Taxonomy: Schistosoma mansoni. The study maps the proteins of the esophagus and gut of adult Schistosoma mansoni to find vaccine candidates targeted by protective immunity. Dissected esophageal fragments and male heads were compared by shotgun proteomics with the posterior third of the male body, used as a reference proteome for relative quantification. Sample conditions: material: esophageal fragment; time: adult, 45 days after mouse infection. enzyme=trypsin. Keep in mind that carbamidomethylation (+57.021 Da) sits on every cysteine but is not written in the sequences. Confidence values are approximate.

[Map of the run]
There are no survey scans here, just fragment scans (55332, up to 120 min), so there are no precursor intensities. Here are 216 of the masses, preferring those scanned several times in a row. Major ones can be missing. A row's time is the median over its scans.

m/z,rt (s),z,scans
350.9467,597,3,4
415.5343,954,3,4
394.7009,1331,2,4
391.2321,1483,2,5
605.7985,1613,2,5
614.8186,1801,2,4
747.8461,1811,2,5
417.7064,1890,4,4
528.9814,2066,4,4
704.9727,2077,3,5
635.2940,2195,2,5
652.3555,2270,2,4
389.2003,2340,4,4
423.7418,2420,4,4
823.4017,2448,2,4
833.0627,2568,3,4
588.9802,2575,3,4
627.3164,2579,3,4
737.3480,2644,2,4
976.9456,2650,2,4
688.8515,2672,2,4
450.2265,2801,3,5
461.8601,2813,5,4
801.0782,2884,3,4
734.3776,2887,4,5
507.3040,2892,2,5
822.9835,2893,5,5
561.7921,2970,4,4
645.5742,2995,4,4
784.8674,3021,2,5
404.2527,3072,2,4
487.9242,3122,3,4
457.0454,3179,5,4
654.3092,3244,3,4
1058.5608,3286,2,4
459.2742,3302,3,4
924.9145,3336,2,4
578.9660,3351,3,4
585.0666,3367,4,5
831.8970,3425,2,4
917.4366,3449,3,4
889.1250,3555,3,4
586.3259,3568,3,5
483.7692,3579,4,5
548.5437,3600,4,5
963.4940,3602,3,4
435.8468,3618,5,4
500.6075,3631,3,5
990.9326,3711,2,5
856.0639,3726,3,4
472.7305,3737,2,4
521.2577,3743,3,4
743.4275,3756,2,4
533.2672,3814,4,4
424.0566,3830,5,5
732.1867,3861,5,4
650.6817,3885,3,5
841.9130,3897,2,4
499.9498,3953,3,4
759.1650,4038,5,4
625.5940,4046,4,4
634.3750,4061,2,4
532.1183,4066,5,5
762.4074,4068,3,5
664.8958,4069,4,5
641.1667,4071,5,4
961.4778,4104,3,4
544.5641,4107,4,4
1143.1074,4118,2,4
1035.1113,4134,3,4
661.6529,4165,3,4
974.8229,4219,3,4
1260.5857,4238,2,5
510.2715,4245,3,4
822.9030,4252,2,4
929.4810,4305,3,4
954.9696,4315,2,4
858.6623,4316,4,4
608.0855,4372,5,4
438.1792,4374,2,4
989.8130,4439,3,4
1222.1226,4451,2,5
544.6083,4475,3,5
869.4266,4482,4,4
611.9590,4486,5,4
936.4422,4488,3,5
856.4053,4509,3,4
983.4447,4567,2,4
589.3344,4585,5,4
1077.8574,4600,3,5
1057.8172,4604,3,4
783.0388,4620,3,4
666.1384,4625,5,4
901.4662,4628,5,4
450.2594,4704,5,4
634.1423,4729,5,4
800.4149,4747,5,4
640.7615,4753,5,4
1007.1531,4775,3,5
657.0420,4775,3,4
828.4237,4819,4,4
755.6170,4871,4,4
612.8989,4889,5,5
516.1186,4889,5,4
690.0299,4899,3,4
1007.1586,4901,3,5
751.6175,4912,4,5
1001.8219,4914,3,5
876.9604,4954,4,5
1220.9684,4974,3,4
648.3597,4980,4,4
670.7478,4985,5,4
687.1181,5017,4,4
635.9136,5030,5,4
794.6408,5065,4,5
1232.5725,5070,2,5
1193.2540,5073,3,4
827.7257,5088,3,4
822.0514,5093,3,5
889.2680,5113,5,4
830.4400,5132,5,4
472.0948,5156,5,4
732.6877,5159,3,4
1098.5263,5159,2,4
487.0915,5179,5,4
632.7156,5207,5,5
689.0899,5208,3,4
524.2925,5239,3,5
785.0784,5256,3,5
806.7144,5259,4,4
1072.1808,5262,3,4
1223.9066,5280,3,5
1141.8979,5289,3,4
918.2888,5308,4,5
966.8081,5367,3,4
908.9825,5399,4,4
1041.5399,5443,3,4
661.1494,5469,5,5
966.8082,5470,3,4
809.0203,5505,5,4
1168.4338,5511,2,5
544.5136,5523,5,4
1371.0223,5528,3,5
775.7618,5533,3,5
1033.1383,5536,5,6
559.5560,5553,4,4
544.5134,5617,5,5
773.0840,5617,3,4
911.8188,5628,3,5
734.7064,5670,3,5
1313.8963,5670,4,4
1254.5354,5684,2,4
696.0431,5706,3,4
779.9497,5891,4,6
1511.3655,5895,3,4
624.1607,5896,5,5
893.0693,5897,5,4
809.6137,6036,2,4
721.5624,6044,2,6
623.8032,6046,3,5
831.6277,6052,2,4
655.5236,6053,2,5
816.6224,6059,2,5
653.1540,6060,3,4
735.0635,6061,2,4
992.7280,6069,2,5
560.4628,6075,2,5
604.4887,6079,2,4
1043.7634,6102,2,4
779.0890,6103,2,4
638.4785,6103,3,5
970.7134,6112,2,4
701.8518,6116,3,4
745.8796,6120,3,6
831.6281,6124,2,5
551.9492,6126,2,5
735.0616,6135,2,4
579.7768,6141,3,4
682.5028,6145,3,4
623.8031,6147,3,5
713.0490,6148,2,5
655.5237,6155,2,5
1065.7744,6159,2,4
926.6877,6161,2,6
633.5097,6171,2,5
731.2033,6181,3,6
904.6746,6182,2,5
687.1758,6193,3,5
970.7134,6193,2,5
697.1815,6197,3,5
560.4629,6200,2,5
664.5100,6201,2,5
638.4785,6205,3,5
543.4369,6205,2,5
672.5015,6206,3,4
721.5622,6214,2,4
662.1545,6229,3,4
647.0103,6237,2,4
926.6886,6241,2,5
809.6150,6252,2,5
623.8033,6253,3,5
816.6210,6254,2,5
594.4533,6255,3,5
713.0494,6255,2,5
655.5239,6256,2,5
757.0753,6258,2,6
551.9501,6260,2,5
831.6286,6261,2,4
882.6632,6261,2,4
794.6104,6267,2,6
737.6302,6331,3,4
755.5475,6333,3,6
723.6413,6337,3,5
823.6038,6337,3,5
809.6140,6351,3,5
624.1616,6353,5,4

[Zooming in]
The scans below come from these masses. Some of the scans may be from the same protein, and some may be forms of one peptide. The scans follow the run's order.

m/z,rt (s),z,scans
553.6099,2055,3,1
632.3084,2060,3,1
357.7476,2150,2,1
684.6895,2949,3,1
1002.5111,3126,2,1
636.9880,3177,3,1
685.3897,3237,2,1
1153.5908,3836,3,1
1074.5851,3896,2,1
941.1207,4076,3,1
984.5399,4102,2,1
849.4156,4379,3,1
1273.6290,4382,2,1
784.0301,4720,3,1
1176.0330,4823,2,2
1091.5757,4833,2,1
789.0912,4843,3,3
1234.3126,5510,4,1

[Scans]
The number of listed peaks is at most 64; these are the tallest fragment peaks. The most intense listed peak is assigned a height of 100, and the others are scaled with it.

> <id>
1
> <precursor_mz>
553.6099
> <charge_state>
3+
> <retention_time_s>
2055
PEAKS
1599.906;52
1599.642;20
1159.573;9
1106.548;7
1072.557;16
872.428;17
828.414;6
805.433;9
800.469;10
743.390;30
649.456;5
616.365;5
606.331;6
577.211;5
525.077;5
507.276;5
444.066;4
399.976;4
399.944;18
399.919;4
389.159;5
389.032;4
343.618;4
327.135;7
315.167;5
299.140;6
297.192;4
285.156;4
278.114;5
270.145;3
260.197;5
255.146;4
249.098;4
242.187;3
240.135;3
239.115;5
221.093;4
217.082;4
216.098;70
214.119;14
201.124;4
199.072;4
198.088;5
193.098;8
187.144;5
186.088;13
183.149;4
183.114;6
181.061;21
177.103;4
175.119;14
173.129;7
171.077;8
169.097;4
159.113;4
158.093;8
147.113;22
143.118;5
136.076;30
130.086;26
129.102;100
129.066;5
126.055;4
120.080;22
Interpreted peaks:
mz,ion
147.113,y_1
260.197,y_2
606.331,y_5
743.390,y_6
872.428,y_7
1072.557,y_9
1159.573,y_10
216.098,b_2
315.167,b_3
129.102,y_1-H2O
130.086,y_1-NH3
242.187,y_2-H2O
198.088,b_2-H2O
199.072,b_2-NH3
285.156,int. VNA
Shortlist:
1. SQVNASSIEHSQMLK (99%)

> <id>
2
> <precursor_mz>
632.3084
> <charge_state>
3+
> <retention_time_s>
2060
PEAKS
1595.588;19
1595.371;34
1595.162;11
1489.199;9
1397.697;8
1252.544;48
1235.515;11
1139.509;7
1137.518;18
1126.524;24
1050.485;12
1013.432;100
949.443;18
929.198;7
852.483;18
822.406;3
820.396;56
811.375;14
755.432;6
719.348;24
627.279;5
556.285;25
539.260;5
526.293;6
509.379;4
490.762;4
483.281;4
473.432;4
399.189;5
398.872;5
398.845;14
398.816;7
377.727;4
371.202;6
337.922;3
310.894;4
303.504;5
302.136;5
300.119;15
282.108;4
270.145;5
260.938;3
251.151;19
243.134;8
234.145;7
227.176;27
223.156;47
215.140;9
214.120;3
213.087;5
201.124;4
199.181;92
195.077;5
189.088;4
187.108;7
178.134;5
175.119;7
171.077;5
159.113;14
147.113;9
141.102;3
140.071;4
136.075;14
Interpreted peaks:
mz,ion
147.113,y_1
234.145,y_2
371.202,y_3
556.285,y_5
719.348,y_6
820.396,y_7
949.443,y_8
1050.485,y_9
1137.518,y_10
1252.544,y_11
227.176,b_2
539.260,y_5-NH3
1235.515,y_11-NH3
526.293,b_5-H2O
199.181,a_2
159.113,int. SV-CO
171.077,int. TS-H2O
187.108,int. SV
189.088,int. TS
215.140,int. LE-CO
243.134,int. LE
302.136,int. SVD
136.075,immonium Y
Shortlist:
1. LLETSVDSTETYANHSK (99%)

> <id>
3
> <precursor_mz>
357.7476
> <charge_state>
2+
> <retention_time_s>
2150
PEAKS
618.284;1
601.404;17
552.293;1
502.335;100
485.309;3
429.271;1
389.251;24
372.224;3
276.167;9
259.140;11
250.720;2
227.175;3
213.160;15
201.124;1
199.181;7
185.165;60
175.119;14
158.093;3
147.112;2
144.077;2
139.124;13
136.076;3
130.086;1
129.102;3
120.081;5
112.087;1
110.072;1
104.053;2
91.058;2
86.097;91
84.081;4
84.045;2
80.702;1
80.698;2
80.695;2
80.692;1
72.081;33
Interpreted peaks:
mz,ion
147.112,y_1
502.335,y_5
601.404,y_6
213.160,b_2
129.102,y_1-H2O
130.086,y_1-NH3
201.124,y_2-NH3
485.309,y_5-NH3
185.165,a_2
72.081,immonium V
84.081,immonium K-NH3
86.097,immonium L/I
Shortlist:
1. LVGKVAK (70%)
2. anything else (30%)

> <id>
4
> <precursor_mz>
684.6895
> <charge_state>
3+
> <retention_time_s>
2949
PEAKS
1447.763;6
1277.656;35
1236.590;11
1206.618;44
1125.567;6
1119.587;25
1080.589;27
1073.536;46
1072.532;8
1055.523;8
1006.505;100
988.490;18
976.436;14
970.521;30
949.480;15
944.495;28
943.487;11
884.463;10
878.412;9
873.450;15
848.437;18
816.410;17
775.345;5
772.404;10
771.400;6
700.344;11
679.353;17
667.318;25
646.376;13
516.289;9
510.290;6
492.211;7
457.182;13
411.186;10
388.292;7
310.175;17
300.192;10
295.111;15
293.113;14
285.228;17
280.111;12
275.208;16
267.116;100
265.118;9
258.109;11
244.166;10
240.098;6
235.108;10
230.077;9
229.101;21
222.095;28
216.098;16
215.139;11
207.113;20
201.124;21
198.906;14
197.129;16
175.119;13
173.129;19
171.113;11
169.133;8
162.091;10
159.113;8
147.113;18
Interpreted peaks:
mz,ion
147.113,y_1
275.208,y_2
388.292,y_3
646.376,y_5
848.437,y_7
949.480,y_8
1006.505,y_9
1119.587,y_10
1206.618,y_11
1277.656,y_12
1447.763,y_14
235.108,b_2
492.211,b_4
988.490,y_9-H2O
207.113,a_2
Shortlist:
1. FSQEIGLASLGTSDEEIKK (99%)

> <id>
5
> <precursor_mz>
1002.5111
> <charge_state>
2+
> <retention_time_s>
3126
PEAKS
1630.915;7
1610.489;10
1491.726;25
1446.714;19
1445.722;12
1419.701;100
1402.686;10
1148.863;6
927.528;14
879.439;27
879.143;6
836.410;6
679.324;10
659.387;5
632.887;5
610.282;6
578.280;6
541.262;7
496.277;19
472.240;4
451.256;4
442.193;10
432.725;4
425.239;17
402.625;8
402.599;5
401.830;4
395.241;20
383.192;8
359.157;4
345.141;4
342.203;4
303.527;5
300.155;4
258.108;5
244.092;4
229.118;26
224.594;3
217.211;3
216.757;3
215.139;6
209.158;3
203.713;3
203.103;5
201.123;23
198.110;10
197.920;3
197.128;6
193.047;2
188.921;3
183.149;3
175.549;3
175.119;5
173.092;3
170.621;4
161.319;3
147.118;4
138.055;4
Interpreted peaks:
mz,ion
578.280,y_5
679.324,y_6
879.439,y_8
1419.701,y_13
229.118,b_2
342.203,b_3
1402.686,y_13-NH3
425.239,b_4-H2O
496.277,b_5-H2O
201.123,a_2
173.092,int. TA
197.128,int. LT-H2O
215.139,int. LT
244.092,int. NE
258.108,int. QE
345.141,int. SQE
442.193,int. PSQE
541.262,int. PSQEV
Shortlist:
1. DILTAAPSQEVSITNETSK (90%)

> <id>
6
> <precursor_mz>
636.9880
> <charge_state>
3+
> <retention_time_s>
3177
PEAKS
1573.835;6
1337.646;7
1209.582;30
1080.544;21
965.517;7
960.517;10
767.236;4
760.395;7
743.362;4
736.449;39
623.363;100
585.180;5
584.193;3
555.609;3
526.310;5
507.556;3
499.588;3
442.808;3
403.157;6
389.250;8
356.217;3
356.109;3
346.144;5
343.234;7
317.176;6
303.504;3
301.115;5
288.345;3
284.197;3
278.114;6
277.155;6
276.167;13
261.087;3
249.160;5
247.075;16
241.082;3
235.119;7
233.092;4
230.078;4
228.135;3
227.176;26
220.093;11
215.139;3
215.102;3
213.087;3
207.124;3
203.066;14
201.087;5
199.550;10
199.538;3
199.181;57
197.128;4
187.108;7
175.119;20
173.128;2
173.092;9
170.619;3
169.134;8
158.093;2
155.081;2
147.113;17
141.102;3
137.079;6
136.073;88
Interpreted peaks:
mz,ion
175.119,y_1
276.167,y_2
389.250,y_3
526.310,y_4
623.363,y_5
736.449,y_6
965.517,y_8
1080.544,y_9
1209.582,y_10
1337.646,y_11
227.176,b_2
158.093,y_1-NH3
199.181,a_2
187.108,int. DV-CO
197.128,int. IT-H2O
207.124,int. PH-CO
215.102,int. DV
215.139,int. IT
228.135,int. VQ
230.078,int. DN
235.119,int. PH
247.075,int. MD
346.144,int. MDV
Shortlist:
1. LLMDVQEDNDLPHITR (99%)

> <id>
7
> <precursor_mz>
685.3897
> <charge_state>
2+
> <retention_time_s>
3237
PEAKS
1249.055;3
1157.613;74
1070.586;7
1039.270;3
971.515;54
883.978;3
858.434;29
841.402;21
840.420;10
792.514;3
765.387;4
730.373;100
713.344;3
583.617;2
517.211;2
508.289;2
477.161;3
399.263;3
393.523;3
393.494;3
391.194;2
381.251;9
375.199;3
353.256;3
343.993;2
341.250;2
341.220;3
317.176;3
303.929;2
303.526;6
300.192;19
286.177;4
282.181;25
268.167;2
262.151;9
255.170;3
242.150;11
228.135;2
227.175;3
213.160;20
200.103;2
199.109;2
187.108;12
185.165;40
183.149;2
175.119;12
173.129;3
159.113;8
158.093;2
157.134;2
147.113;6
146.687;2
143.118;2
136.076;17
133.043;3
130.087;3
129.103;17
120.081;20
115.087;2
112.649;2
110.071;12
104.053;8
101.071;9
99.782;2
Interpreted peaks:
mz,ion
175.119,y_1
262.151,y_2
391.194,y_3
730.373,y_6
858.434,y_7
971.515,y_8
1070.586,y_9
1157.613,y_10
213.160,b_2
300.192,b_3
399.263,b_4
158.093,y_1-NH3
713.344,y_6-NH3
840.420,y_7-H2O
841.402,y_7-NH3
282.181,b_3-H2O
381.251,b_4-H2O
185.165,a_2
159.113,int. VS-CO
187.108,int. VS
242.150,int. LQ
268.167,int. VSV-H2O
286.177,int. VSV
341.220,int. VLQ
101.071,immonium Q
Shortlist:
1. IVSVLQPLEESR (99%)

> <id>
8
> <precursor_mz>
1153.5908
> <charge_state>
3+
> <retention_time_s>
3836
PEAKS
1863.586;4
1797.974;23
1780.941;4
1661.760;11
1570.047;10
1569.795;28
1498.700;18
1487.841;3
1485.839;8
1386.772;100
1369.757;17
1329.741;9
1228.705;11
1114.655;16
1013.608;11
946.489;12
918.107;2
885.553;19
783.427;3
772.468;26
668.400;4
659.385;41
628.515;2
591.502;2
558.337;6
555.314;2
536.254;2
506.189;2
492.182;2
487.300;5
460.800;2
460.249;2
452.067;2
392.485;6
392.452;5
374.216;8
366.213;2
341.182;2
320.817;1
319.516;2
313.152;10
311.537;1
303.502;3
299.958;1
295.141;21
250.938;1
Interpreted peaks:
mz,ion
374.216,y_3
487.300,y_4
558.337,y_5
659.385,y_6
772.468,y_7
885.553,y_8
1013.608,y_9
1114.655,y_10
1228.705,y_11
1329.741,y_12
1386.772,y_13
1485.839,y_14
1797.974,y_17
1498.700,b_13
1661.760,b_14
1369.757,y_13-NH3
1780.941,y_17-NH3
295.141,int. PNT-H2O
313.152,int. PNT
341.182,int. PDK
555.314,int. PDKTI
668.400,int. PDKTII
Shortlist:
1. TSYSYNPDKTIIDYPNTVGTNTQLITALQAR (90%)

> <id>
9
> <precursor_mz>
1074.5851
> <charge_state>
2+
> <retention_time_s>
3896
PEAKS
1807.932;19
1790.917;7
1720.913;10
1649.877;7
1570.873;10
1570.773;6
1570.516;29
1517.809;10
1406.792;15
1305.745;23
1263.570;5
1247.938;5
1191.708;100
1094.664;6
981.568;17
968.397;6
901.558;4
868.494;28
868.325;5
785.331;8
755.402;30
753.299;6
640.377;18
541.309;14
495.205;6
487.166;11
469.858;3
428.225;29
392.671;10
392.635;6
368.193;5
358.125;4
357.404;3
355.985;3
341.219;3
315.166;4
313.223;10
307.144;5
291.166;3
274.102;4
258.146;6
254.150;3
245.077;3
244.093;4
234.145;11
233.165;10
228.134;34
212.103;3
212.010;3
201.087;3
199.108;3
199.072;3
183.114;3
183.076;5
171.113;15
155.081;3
Interpreted peaks:
mz,ion
234.145,y_2
291.166,y_3
428.225,y_4
541.309,y_5
640.377,y_6
755.402,y_7
868.494,y_8
981.568,y_9
1094.664,y_10
1191.708,y_11
1305.745,y_12
1406.792,y_13
1649.877,y_15
1720.913,y_16
1807.932,y_17
171.113,b_2
228.134,b_3
341.219,b_4
1517.809,y_14-NH3
1790.917,y_17-NH3
313.223,a_4
212.103,int. NP
244.093,int. DQ
258.146,int. GIS
274.102,int. SAD
Shortlist:
1. GIGISADQTNPLLIDVLHGSK (99%)

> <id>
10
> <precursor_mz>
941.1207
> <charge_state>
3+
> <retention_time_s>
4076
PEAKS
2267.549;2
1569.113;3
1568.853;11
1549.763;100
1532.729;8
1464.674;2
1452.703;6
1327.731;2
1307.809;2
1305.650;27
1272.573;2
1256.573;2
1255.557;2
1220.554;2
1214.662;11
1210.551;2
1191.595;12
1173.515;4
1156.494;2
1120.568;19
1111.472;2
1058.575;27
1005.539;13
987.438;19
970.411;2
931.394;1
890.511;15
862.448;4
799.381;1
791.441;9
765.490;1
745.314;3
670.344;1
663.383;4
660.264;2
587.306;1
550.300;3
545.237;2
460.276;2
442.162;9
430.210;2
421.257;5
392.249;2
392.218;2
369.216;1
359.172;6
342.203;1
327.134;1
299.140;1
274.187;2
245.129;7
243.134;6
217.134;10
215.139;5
Interpreted peaks:
mz,ion
274.187,y_2
421.257,y_3
550.300,y_4
663.383,y_5
791.441,y_6
890.511,y_7
1005.539,y_8
1120.568,y_9
1191.595,y_10
1305.650,y_11
1452.703,y_12
1549.763,y_13
243.134,b_2
587.306,b_5
987.438,b_9
1173.515,b_10
1272.573,b_11
1532.729,y_13-NH3
970.411,b_9-NH3
1156.494,b_10-NH3
1255.557,b_11-NH3
215.139,a_2
217.134,int. PF-CO
245.129,int. PF
359.172,int. PFN
430.210,int. PFNA
545.237,int. PFNAD
660.264,int. PFNADD
Shortlist:
1. IETKDDNGNWVPFNADDVQLEFVR (99%)
Further peaks fit a co-eluting peptide: YYDLLGVPVTATEAEIK, 2+, precursor 941.50. Ions: b_2 327.134, b_3 442.162, y_4 460.276, y_8 862.448, y_10 1058.575, y_12 1214.662

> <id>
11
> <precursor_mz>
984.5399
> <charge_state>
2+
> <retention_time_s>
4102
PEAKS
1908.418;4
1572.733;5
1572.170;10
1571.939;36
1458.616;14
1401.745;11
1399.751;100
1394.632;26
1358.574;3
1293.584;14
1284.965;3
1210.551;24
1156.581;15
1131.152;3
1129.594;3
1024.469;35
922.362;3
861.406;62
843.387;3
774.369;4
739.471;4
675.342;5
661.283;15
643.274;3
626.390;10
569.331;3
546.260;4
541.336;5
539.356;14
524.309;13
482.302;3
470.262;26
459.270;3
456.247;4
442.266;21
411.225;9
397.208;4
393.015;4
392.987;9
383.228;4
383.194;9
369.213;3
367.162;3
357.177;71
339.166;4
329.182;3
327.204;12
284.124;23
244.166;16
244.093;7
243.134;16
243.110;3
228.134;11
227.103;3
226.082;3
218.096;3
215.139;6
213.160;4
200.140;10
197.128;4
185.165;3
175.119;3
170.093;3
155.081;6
Interpreted peaks:
mz,ion
244.166,y_2
539.356,y_5
626.390,y_6
739.471,y_7
1399.751,y_13
243.134,b_2
357.177,b_3
470.262,b_4
569.331,b_5
339.166,b_3-H2O
215.139,a_2
329.182,a_3
442.266,a_4
541.336,a_5
284.124,int. PAD
327.204,int. NLV
383.194,int. VPAD
383.228,int. SPVV
456.247,int. ENLV
546.260,int. PADVY
661.283,int. PADVYD
Shortlist:
1. LENLVPADVYDISPVVPK (90%)

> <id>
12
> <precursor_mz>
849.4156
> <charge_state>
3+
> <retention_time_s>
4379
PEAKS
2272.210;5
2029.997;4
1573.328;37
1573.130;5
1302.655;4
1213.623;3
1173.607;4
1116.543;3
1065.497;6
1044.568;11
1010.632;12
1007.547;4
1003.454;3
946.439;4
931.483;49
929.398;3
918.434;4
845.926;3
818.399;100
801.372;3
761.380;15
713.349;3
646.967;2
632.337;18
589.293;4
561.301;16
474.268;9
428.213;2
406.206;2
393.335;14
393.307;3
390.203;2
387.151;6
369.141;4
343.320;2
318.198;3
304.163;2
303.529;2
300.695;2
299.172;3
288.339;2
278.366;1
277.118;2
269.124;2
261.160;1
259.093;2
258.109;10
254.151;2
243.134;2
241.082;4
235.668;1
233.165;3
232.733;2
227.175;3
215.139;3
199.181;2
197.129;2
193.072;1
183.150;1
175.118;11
Interpreted peaks:
mz,ion
175.118,y_1
304.163,y_2
474.268,y_4
561.301,y_5
632.337,y_6
761.380,y_7
818.399,y_8
931.483,y_9
1044.568,y_10
1173.607,y_11
1302.655,y_12
243.134,b_2
946.439,b_9
1003.454,b_10
1116.543,b_11
801.372,y_8-NH3
929.398,b_9-NH3
215.139,a_2
918.434,a_9
199.181,int. IL-CO
227.175,int. IL
241.082,int. EE-H2O
258.109,int. QE
259.093,int. EE
299.172,int. GIQ
369.141,int. QEE-H2O
387.151,int. QEE
428.213,int. GIQE
Shortlist:
1. IEDGNNFGVGIQEEILGEASGIER (99%)

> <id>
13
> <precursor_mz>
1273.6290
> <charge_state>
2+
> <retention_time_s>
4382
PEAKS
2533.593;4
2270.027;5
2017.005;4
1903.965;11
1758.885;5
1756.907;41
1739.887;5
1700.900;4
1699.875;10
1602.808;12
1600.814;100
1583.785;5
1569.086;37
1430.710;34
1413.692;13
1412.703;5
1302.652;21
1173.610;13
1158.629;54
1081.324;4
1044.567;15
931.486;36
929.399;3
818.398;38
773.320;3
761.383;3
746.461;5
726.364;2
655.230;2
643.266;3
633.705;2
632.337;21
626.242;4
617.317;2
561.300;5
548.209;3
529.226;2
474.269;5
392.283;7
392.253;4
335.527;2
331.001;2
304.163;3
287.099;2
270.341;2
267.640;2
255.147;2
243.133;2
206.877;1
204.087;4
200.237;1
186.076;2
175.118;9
The same neutral mass as scan 12, in a different charge state and at about the same time. Shared peaks include scan 12's y_5, y_6, y_7, y_8, y_9, y_10, y_11 and y_12.
Interpreted peaks:
mz,ion
175.118,y_1
304.163,y_2
474.269,y_4
561.300,y_5
632.337,y_6
761.383,y_7
818.398,y_8
931.486,y_9
1044.567,y_10
1173.610,y_11
1302.652,y_12
1430.710,y_13
1600.814,y_15
1699.875,y_16
1756.907,y_17
1903.965,y_18
243.133,b_2
529.226,b_5
643.266,b_6
1412.703,y_13-H2O
1413.692,y_13-NH3
1583.785,y_15-NH3
1739.887,y_17-NH3
626.242,b_6-NH3
773.320,b_7-NH3
929.399,b_9-NH3
287.099,int. DGN
Shortlist:
1. IEDGNNFGVGIQEEILGEASGIER (99%)

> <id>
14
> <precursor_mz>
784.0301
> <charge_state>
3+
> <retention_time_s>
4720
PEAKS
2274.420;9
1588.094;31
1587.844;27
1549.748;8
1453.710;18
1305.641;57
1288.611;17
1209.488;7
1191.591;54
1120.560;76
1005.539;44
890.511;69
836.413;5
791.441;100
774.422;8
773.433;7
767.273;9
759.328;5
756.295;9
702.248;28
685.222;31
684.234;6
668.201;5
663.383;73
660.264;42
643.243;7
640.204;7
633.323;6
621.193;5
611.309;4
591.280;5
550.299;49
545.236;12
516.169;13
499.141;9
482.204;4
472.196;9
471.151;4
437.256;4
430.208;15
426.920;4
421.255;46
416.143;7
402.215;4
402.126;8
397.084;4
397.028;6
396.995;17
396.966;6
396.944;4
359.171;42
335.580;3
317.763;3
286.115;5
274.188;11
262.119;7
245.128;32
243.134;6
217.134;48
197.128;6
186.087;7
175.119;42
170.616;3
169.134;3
Relative to scan 10, the neutral mass is about 471.27 Da lighter. Shared peaks include that scan's y_4, y_5, y_6, y_7, y_8, y_9, y_10 and y_11. Shifted by that mass: scan 10's b_9 to 516.169 (b_5 here), b_10 to 702.248 (b_6 here).
Interpreted peaks:
mz,ion
175.119,y_1
274.188,y_2
421.255,y_3
550.299,y_4
663.383,y_5
791.441,y_6
890.511,y_7
1005.539,y_8
1120.560,y_9
1191.591,y_10
1305.641,y_11
402.126,b_4
516.169,b_5
702.248,b_6
773.433,y_6-H2O
774.422,y_6-NH3
1288.611,y_11-NH3
499.141,b_5-NH3
684.234,b_6-H2O
685.222,b_6-NH3
169.134,int. VP-CO
186.087,int. NA
197.128,int. VP
217.134,int. PF-CO
243.134,int. LE
245.128,int. PF
262.119,int. FN
286.115,int. NGN
359.171,int. PFN
416.143,int. NADD
430.208,int. PFNA
472.196,int. NGNW
545.236,int. PFNAD
660.264,int. PFNADD
Shortlist:
1. DDNGNWVPFNADDVQLEFVR (99%)

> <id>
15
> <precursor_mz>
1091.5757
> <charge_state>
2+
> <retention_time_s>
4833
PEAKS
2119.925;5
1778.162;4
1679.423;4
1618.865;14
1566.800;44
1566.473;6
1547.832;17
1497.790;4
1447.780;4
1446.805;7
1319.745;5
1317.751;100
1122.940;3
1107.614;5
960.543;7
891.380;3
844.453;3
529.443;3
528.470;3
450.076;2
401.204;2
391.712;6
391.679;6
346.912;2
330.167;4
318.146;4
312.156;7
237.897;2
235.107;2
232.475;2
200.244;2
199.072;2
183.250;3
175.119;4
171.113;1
Interpreted peaks:
mz,ion
175.119,y_1
960.543,y_9
1107.614,y_10
1317.751,y_12
1446.805,y_13
1547.832,y_14
1618.865,y_15
330.167,b_3
401.204,b_4
199.072,b_2-H2O
312.156,b_3-H2O
235.107,int. AY
Shortlist:
1. ESLAYATEPLFTSLNSVLAR (90%)

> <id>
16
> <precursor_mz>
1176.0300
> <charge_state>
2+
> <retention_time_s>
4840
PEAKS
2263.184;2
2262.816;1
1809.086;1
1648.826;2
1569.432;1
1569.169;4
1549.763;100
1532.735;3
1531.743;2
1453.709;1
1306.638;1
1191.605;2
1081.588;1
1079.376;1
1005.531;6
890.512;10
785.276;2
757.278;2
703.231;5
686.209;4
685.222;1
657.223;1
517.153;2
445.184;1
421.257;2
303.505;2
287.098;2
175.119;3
Relative to scan 14, the neutral mass is about 0.98 Da heavier. The peaks in common include scan 14's y_1, y_3, y_7, y_8 and y_10. Moved by the same mass: that scan's b_5 to 517.153, b_6 to 703.231.
Interpreted peaks:
mz,ion
175.119,y_1
421.257,y_3
890.512,y_7
1005.531,y_8
1191.605,y_10
1549.763,y_13
1648.826,y_14
517.153,b_5
703.231,b_6
1531.743,y_13-H2O
1532.735,y_13-NH3
685.222,b_6-H2O
686.209,b_6-NH3
785.276,b_7-NH3
287.098,int. N(+0.98)GN
Shortlist:
1. DDN(+0.98)GNWVPFNADDVQLEFVR (75%)
2. DDNGN(+0.98)WVPFNADDVQLEFVR (10%)
3. anything else (15%)

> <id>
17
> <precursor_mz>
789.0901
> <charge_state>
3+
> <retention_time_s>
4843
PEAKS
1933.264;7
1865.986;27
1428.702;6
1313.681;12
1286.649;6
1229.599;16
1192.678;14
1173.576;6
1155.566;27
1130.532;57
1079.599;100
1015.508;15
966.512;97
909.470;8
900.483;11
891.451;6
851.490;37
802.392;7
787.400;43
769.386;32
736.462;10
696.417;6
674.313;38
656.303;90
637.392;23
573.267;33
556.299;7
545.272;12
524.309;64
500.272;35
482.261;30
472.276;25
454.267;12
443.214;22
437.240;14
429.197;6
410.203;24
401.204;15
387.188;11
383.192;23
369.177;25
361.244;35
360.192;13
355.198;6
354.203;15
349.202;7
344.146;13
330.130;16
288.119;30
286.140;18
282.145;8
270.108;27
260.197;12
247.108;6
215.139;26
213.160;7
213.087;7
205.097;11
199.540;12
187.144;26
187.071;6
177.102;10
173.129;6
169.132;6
Interpreted peaks: nothing assigned
Shortlist: no peptide assigned

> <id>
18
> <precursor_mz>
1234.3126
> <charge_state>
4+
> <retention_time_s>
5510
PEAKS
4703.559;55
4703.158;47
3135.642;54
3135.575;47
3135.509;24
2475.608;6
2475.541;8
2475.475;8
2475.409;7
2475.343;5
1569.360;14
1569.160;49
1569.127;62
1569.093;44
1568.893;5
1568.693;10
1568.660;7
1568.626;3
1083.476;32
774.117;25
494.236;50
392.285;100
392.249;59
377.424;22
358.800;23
Interpreted peaks: nothing assigned
Shortlist: no confident match

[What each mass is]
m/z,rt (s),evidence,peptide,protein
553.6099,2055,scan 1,SQVNASSIEHSQMLK,Putative tuberin (A0A3Q0KNZ6)
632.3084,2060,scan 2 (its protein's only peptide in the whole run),LLETSVDSTETYANHSK,Putative pre-mRNA splicing factor (G4VJM8) (rests on one peptide)
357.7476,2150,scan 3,LVGKVAK (uncertain),"PA28-gamma, if the peptide is right"
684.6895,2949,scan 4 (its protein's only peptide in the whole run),FSQEIGLASLGTSDEEIKK,TPH (rests on one peptide)
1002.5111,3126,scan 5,DILTAAPSQEVSITNETSK,Putative tuberin (A0A3Q0KNZ6)
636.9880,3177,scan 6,LLMDVQEDNDLPHITR,Nuclear pore protein (G4VTQ5)
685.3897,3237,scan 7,IVSVLQPLEESR,Protein kinase (A0A3Q0KL05)
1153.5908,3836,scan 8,TSYSYNPDKTIIDYPNTVGTNTQLITALQAR,Dolichyl-diphosphooligosaccharide--protein glycosyltransferase 48 kDa subunit (G4V7R9)
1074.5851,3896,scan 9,GIGISADQTNPLLIDVLHGSK,Dolichyl-diphosphooligosaccharide--protein glycosyltransferase 48 kDa subunit (G4V7R9)
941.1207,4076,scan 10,IETKDDNGNWVPFNADDVQLEFVR,Dolichyl-diphosphooligosaccharide--protein glycosyltransferase 48 kDa subunit (G4V7R9)
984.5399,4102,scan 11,LENLVPADVYDISPVVPK,Nuclear pore protein (G4VTQ5)
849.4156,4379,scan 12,IEDGNNFGVGIQEEILGEASGIER,PA28-gamma
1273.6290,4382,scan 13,IEDGNNFGVGIQEEILGEASGIER,PA28-gamma
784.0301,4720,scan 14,DDNGNWVPFNADDVQLEFVR,Dolichyl-diphosphooligosaccharide--protein glycosyltransferase 48 kDa subunit (G4V7R9)
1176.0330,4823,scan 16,DDN(+0.98)GNWVPFNADDVQLEFVR (site uncertain),Dolichyl-diphosphooligosaccharide--protein glycosyltransferase 48 kDa subunit (G4V7R9)
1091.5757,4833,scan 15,ESLAYATEPLFTSLNSVLAR,Protein kinase (A0A3Q0KL05)
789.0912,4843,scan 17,no label,-
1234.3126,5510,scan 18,no label,-

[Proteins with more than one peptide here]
- Scans 1 and 5: 2 peptides of Putative tuberin (A0A3Q0KNZ6). These scans cover residues 557-571 and 1067-1085 of its 2396 residues.
- Scans 6 and 11: 2 peptides of Nuclear pore protein (G4VTQ5). These scans cover residues 15-30 and 74-91 of its 935 residues.
- Scans 7 and 15: 2 peptides of Protein kinase (A0A3Q0KL05). These scans cover residues 94-125 of its 903 residues.
- Scans 8, 9, 10, 14 and 16: 4 peptides of Dolichyl-diphosphooligosaccharide--protein glycosyltransferase 48 kDa subunit (G4V7R9). These scans cover residues 176-227 and 311-334 of its 432 residues.